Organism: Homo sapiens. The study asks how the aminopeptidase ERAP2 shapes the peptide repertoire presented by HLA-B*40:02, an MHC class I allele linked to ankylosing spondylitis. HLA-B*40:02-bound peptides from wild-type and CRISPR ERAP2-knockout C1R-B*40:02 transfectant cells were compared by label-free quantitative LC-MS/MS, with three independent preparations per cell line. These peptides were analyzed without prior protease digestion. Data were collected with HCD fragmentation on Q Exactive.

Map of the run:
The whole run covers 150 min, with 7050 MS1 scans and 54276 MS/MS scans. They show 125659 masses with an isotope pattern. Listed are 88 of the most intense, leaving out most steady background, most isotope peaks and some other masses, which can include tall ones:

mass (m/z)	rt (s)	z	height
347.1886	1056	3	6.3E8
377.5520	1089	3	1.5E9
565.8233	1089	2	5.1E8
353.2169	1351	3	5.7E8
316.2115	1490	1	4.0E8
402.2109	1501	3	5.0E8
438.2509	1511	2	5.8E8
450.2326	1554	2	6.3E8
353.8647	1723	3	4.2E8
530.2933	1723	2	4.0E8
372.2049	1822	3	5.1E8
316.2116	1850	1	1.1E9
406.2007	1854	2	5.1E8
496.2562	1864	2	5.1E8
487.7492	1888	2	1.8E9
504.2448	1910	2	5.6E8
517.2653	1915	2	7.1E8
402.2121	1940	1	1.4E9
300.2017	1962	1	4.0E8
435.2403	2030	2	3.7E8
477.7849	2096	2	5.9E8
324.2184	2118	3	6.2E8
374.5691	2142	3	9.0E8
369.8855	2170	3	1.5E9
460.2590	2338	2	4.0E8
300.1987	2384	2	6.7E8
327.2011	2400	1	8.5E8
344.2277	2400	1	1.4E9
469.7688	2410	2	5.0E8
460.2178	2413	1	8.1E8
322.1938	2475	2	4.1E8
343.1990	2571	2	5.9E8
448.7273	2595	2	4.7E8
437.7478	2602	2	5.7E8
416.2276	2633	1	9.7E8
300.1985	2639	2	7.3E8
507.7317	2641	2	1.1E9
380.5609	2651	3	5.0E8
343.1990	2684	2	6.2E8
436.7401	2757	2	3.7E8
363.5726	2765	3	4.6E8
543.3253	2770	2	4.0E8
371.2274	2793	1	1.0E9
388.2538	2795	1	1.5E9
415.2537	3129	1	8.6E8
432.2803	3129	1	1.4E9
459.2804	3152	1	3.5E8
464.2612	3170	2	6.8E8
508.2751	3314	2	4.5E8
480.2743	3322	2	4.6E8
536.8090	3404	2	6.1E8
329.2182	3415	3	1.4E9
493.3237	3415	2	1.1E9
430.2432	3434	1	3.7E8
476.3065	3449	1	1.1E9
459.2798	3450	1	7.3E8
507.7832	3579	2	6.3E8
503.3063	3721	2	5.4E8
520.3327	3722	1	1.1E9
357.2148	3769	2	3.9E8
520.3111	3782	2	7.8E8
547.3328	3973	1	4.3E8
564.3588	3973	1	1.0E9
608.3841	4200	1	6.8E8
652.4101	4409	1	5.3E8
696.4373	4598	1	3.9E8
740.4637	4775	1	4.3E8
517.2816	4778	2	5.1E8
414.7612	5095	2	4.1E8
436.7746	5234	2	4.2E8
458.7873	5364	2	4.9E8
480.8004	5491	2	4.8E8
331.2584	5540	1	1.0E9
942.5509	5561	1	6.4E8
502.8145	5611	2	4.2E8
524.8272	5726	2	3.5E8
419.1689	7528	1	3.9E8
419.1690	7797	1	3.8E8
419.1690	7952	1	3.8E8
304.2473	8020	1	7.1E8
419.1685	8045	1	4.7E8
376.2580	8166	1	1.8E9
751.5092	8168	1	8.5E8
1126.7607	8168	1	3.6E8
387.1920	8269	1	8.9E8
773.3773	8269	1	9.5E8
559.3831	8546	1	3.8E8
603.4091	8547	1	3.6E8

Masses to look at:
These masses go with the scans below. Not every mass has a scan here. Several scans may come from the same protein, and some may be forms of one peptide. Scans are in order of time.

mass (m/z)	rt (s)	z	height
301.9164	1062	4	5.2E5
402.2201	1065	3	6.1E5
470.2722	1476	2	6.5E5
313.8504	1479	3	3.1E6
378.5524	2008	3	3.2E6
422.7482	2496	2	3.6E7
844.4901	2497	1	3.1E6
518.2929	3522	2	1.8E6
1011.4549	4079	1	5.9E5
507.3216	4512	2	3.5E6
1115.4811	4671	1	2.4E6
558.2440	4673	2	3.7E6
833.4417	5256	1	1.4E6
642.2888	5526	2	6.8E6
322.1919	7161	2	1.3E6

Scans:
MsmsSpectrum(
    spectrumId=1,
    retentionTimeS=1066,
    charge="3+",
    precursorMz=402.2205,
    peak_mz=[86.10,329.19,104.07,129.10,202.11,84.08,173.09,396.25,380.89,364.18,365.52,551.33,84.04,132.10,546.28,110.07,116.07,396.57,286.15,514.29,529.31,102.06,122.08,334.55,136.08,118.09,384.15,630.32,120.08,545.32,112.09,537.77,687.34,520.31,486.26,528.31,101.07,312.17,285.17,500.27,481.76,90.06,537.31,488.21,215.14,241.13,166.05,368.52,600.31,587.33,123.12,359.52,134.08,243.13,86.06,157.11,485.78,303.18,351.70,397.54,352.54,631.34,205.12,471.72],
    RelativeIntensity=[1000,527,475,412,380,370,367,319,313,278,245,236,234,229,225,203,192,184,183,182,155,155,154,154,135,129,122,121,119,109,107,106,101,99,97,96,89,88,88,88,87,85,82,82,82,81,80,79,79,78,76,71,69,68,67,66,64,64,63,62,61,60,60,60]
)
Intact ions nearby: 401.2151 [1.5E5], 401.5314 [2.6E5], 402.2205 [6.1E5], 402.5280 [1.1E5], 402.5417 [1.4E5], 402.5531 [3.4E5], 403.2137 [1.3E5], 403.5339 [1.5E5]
Fragment assignments: 166.05 is y1; 481.76 is y7++; 546.28 is y8++; 243.13 is b2; 520.31 is b8++; 545.32 is y4-H2O; 514.29 is y8-CH4SO++; 537.77 is y8-NH3++; 215.14 is a2; 380.89 is precursor-CH4SO+++; 84.04 is immonium E-H2O; 84.08 is immonium K-NH3; 86.10 is immonium L/I; 102.06 is immonium E; 112.09 is immonium R-NH3
Rank 1: LERENIRKM[+15.9949], 85% / none of these, 15%
Source protein: Protein FAM136A (FAM136A, Q96C01)

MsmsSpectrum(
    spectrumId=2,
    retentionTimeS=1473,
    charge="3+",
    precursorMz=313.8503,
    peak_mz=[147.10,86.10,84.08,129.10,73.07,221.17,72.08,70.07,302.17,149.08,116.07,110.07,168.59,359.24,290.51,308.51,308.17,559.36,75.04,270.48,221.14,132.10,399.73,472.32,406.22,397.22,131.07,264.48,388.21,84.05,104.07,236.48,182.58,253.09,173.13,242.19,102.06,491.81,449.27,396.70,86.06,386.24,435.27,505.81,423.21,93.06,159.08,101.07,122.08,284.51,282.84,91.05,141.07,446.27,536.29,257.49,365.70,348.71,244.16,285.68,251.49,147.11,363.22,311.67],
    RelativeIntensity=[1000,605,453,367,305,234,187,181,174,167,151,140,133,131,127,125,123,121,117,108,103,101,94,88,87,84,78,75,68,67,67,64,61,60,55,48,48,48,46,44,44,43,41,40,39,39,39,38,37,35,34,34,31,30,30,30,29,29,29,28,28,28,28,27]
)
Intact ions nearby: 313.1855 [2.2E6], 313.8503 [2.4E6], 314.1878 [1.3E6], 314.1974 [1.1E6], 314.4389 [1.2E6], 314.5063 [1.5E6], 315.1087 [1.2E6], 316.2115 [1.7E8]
Fragment assignments: 132.10 is y1; 359.24 is y3; 472.32 is y4; 559.36 is y5; 348.71 is y6++; 406.22 is y7++; 397.22 is y7-H2O++; 182.58 is b3-NH3++; 308.17 is precursor-NH3+++; 84.08 is immonium K-NH3; 86.10 is immonium L/I; 110.07 is immonium H; 308.51 is precursor-NH3+++ isotope
Rank 1: KDHSIRAL, 99%
Source protein: CLIP-associating protein 1 (CLASP1, Q7Z460)

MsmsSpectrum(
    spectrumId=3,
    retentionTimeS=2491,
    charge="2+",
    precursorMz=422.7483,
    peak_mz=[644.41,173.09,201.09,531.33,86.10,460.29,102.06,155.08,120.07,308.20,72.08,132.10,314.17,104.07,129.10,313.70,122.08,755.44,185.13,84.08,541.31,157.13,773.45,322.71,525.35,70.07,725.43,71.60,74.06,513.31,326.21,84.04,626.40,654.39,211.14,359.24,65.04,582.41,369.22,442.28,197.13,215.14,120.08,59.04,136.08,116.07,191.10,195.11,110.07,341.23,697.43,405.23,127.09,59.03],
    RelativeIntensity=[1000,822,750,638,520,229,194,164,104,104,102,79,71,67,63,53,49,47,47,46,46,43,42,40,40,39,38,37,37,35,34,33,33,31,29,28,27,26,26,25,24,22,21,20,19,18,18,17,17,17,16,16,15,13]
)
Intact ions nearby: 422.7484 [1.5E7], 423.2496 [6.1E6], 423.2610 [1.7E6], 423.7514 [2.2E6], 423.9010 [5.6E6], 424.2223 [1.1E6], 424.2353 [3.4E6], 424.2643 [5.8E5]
Fragment assignments: 120.07 is y1; 191.10 is y2; 460.29 is y4; 531.33 is y5; 644.41 is y6; 322.71 is y6++; 773.45 is y7; 201.09 is b2; 314.17 is b3; 541.31 is b5; 654.39 is b6; 725.43 is b7; 102.06 is y1-H2O; 442.28 is y4-H2O; 513.31 is y5-H2O; 626.40 is y6-H2O; 313.70 is y6-H2O++; 755.44 is y7-H2O; 173.09 is a2; 697.43 is a7; 157.13 is internal LA-CO; 185.13 is internal LA; 341.23 is internal LAR; 74.06 is immonium T; 84.04 is immonium E-H2O; 86.10 is immonium L/I
Rank 1: AELARIAT, 90%

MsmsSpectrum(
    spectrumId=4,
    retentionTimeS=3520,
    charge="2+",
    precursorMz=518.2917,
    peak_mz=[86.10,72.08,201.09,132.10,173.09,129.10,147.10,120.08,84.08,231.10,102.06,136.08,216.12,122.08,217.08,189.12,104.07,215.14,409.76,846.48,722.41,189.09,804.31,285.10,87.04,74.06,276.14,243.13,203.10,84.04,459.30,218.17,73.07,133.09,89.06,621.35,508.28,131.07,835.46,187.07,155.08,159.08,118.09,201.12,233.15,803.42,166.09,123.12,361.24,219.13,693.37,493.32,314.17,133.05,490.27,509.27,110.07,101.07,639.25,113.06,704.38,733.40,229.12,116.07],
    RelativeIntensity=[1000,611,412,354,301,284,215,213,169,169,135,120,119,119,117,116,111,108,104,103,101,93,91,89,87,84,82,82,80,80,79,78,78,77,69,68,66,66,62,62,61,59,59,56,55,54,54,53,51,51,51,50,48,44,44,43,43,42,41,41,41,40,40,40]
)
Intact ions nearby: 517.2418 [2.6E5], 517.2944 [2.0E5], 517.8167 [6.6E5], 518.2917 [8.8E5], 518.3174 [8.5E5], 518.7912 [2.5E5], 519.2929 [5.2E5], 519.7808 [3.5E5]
Fragment assignments: 132.10 is y1; 361.24 is y3; 508.28 is y4; 722.41 is y6; 201.09 is b2; 314.17 is b3; 215.14 is y2-H2O; 490.27 is y4-H2O; 173.09 is a2; 74.06 is immonium T; 84.04 is immonium E-H2O; 84.08 is immonium K-NH3; 86.10 is immonium L/I; 102.06 is immonium E
Rank 1: AELTIM[+15.9949]KTL, 99%
Source protein: CLIP-associating protein 1 (CLASP1, Q7Z460)

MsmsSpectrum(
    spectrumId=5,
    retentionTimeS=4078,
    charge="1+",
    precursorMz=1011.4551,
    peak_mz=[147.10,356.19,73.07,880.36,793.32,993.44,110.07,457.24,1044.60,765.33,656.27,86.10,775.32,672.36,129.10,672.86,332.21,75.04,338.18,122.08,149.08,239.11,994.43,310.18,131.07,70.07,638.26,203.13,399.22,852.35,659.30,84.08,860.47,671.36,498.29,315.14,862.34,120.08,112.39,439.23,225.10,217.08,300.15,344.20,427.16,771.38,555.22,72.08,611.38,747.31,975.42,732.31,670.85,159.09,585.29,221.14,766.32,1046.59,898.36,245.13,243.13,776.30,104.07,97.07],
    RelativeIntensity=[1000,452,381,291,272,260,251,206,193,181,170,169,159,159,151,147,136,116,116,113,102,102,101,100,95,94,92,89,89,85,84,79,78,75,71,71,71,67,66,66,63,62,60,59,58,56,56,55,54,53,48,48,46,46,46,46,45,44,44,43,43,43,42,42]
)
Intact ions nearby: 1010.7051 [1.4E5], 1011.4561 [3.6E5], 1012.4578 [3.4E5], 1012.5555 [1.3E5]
Fragment assignments: 356.19 is y3; 457.24 is y4; 771.38 is y6; 427.16 is b3; 555.22 is b4; 656.27 is b5; 793.32 is b6; 880.36 is b7; 338.18 is y3-H2O; 439.23 is y4-H2O; 638.26 is b5-H2O; 775.32 is b6-H2O; 776.30 is b6-NH3; 862.34 is b7-H2O; 765.33 is a6; 993.44 is precursor-H2O; 994.43 is precursor-NH3; 86.10 is immonium L/I; 110.07 is immonium H; 159.09 is immonium W
Rank 1: [-17.0265]-QEWQTHSL, 99%
Source protein: CLIP-associating protein 1 (CLASP1, Q7Z460) (or a close relative)

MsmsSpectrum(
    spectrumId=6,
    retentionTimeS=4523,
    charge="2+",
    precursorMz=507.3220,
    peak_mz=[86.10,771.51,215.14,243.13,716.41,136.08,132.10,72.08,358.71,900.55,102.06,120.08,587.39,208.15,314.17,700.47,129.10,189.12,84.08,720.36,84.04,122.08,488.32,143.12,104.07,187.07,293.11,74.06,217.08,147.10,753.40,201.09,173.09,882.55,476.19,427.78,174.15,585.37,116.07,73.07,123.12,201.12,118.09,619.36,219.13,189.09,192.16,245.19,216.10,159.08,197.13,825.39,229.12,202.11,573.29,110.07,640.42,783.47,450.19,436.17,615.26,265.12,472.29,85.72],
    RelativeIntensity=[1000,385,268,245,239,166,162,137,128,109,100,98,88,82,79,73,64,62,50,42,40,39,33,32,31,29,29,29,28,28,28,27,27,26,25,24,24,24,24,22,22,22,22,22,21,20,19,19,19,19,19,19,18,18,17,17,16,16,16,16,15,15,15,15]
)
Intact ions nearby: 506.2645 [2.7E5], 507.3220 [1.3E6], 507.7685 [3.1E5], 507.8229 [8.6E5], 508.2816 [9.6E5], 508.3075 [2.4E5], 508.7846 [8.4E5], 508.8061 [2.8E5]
Fragment assignments: 132.10 is y1; 488.32 is y4; 587.39 is y5; 700.47 is y6; 771.51 is y7; 900.55 is y8; 243.13 is b2; 314.17 is b3; 783.47 is b7; 215.14 is a2; 173.09 is internal EA-CO; 201.09 is internal EA; 201.12 is internal TV; 72.08 is immonium V; 74.06 is immonium T; 84.04 is immonium E-H2O; 86.10 is immonium L/I; 102.06 is immonium E
Rank 1: IEALVRTVL, 99%
Source protein: Catenin beta-1 (CTNNB1, P35222)

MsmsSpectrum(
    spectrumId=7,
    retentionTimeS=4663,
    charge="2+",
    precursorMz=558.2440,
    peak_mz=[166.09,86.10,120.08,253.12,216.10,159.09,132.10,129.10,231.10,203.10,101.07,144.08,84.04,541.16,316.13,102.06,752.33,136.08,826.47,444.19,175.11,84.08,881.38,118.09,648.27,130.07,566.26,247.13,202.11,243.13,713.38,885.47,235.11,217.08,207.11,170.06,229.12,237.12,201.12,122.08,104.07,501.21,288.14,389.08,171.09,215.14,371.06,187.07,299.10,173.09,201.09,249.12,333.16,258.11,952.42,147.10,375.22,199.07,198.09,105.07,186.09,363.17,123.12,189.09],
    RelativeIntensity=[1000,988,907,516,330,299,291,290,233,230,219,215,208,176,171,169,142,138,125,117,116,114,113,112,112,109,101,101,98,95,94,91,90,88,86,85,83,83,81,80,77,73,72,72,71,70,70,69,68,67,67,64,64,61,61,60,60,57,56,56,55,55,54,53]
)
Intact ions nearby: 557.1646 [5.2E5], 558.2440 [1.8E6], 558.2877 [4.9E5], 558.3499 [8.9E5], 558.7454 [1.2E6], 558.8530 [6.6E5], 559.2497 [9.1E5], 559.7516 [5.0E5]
Fragment assignments: 166.09 is y1; 253.12 is y2; 316.13 is b2; 444.19 is b3; 501.21 is b4; 648.27 is b5; 235.11 is y2-H2O; 363.17 is y3-H2O; 288.14 is a2; 333.16 is internal QGF; 84.04 is immonium E-H2O; 101.07 is immonium Q; 102.06 is immonium E; 120.08 is immonium F; 159.09 is immonium W
Rank 1: WEQGFSQSF, 99%
Source protein: Catenin beta-1 (CTNNB1, P35222)

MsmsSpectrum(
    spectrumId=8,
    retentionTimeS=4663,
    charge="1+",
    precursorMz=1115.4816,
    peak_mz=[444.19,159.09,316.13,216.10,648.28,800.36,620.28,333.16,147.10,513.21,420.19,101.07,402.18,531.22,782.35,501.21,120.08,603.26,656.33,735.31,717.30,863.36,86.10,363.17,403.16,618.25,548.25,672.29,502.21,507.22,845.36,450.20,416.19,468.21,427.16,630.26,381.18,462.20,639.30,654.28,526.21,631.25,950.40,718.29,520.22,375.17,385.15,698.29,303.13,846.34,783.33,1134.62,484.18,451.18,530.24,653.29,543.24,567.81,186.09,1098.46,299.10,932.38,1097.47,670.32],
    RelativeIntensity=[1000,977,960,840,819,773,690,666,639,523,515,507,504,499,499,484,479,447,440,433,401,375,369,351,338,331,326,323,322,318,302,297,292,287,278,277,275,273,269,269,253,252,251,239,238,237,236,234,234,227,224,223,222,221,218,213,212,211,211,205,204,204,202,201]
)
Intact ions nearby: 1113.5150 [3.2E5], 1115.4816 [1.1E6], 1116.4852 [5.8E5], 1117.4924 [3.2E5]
Same neutral mass as scan 7, at another charge and at about the same time. Shared peaks include that scan's b2, b3, b4 and b5.
Fragment assignments: 381.18 is y3; 468.21 is y4; 672.29 is y6; 800.36 is y7; 316.13 is b2; 444.19 is b3; 501.21 is b4; 648.28 is b5; 735.31 is b6; 863.36 is b7; 950.40 is b8; 363.17 is y3-H2O; 450.20 is y4-H2O; 451.18 is y4-NH3; 654.28 is y6-H2O; 782.35 is y7-H2O; 783.33 is y7-NH3; 484.18 is b4-NH3; 630.26 is b5-H2O; 631.25 is b5-NH3; 717.30 is b6-H2O; 718.29 is b6-NH3; 845.36 is b7-H2O; 846.34 is b7-NH3; 932.38 is b8-H2O; 416.19 is a3; 620.28 is a5; 1097.47 is precursor-H2O; 1098.46 is precursor-NH3; 186.09 is internal QG; 216.10 is internal SQ; 303.13 is internal SQS; 333.16 is internal QGF; 420.19 is internal QGFS; 462.20 is internal EQGF; 101.07 is immonium Q; 120.08 is immonium F; 159.09 is immonium W
Rank 1: WEQGFSQSF, 99%
Source protein: Catenin beta-1 (CTNNB1, P35222)

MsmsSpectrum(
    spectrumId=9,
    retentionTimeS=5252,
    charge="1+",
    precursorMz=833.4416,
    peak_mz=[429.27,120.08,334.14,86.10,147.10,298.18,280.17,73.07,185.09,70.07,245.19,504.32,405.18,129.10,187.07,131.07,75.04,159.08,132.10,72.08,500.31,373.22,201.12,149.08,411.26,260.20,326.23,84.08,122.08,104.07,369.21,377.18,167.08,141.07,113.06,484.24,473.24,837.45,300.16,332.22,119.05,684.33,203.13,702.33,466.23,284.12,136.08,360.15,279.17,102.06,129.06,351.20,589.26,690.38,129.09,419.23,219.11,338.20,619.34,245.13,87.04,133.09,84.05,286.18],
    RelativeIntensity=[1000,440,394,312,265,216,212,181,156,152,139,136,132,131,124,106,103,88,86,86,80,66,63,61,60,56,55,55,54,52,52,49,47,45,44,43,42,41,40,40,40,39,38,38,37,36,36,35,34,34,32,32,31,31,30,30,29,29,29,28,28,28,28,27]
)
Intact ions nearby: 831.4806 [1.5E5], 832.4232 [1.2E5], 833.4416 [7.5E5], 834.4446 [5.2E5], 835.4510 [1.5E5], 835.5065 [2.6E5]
Fragment assignments: 132.10 is y1; 245.19 is y2; 332.22 is y3; 429.27 is y4; 500.31 is y5; 187.07 is b2; 334.14 is b3; 405.18 is b4; 589.26 is b6; 411.26 is y4-H2O; 684.33 is b7-H2O; 159.08 is a2; 377.18 is a4; 167.08 is internal PS-H2O; 185.09 is internal PS; 201.12 is internal SL; 219.11 is internal FA; 280.17 is internal PSL-H2O; 298.18 is internal PSL; 369.21 is internal APSL; 70.07 is immonium P; 86.10 is immonium L/I; 120.08 is immonium F
Rank 1: ADFAPSLL, 99%
Source protein: Regulator of nonsense transcripts 2 (UPF2, Q9HAU5)

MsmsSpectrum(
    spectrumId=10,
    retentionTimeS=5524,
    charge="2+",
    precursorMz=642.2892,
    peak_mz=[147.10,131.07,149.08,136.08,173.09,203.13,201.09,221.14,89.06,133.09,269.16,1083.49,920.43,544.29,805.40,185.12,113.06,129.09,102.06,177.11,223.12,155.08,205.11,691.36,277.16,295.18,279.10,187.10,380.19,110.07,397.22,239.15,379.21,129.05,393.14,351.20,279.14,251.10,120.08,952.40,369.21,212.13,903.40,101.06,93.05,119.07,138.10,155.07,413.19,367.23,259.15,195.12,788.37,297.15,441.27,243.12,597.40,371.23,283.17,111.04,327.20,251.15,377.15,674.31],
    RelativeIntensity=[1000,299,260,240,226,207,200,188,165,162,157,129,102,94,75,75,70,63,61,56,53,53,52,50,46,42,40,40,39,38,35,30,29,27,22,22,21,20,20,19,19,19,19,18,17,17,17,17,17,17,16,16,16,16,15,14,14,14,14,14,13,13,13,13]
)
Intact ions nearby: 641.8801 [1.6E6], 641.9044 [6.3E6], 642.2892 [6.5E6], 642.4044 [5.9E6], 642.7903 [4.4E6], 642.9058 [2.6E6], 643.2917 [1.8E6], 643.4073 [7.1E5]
Fragment assignments: 269.16 is y2; 397.22 is y3; 544.29 is y4; 691.36 is y5; 805.40 is y6; 920.43 is y7; 1083.49 is y8; 201.09 is b2; 251.15 is y2-H2O; 379.21 is y3-H2O; 380.19 is y3-NH3; 788.37 is y6-NH3; 903.40 is y7-NH3; 173.09 is a2; 377.15 is internal DNF; 393.14 is internal YDN; 413.19 is internal FQH; 102.06 is immonium E; 110.07 is immonium H; 120.08 is immonium F; 136.08 is immonium Y
Rank 1: AEYDNFFQHL, 99%
Source protein: CLIP-associating protein 1 (CLASP1, Q7Z460)

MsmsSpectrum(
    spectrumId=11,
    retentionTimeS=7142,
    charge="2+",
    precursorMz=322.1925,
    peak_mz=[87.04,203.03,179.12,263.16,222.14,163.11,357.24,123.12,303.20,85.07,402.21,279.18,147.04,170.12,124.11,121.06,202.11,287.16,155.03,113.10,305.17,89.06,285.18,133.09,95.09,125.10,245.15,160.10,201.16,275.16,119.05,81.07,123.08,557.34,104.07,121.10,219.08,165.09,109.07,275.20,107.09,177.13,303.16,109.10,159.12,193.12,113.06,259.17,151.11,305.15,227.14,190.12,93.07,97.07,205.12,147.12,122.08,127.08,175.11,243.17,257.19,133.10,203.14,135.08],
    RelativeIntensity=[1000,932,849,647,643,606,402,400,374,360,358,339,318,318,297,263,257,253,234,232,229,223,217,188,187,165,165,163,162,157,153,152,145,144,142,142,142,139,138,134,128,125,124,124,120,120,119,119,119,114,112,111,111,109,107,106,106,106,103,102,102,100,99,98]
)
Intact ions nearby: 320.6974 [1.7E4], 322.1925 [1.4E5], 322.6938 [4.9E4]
Fragment assignments: none made
Rank 1: unknown

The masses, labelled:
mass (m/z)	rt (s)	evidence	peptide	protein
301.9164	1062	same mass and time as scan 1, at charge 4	LERENIRKM[+15.9949]	FAM136A
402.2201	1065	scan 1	LERENIRKM[+15.9949]	FAM136A
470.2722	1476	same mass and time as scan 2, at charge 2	KDHSIRAL	CLASP1
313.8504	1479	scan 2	KDHSIRAL	CLASP1
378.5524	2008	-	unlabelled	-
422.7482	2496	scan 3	AELARIAT	-
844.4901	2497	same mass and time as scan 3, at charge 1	AELARIAT	-
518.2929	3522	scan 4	AELTIM[+15.9949]KTL	CLASP1
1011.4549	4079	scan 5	[-17.0265]-QEWQTHSL	CLASP1 (or a close relative)
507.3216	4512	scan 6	IEALVRTVL	CTNNB1
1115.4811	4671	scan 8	WEQGFSQSF	CTNNB1
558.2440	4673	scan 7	WEQGFSQSF	CTNNB1
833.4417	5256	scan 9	ADFAPSLL	UPF2
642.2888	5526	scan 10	AEYDNFFQHL	CLASP1
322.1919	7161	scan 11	unlabelled	-

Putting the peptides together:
- Scans 2, 4, 5 and 10: 4 peptides of CLIP-associating protein 1 (CLASP1, Q7Z460). These scans cover residues 357-366, 473-480, 1358-1365 and 1385-1393 of its 1538 residues. 1 of the peptides could also come from a close relative.
- Scans 6, 7 and 8: 2 peptides of Catenin beta-1 (CTNNB1, P35222). These scans cover residues 66-74 and 444-452 of its 781 residues.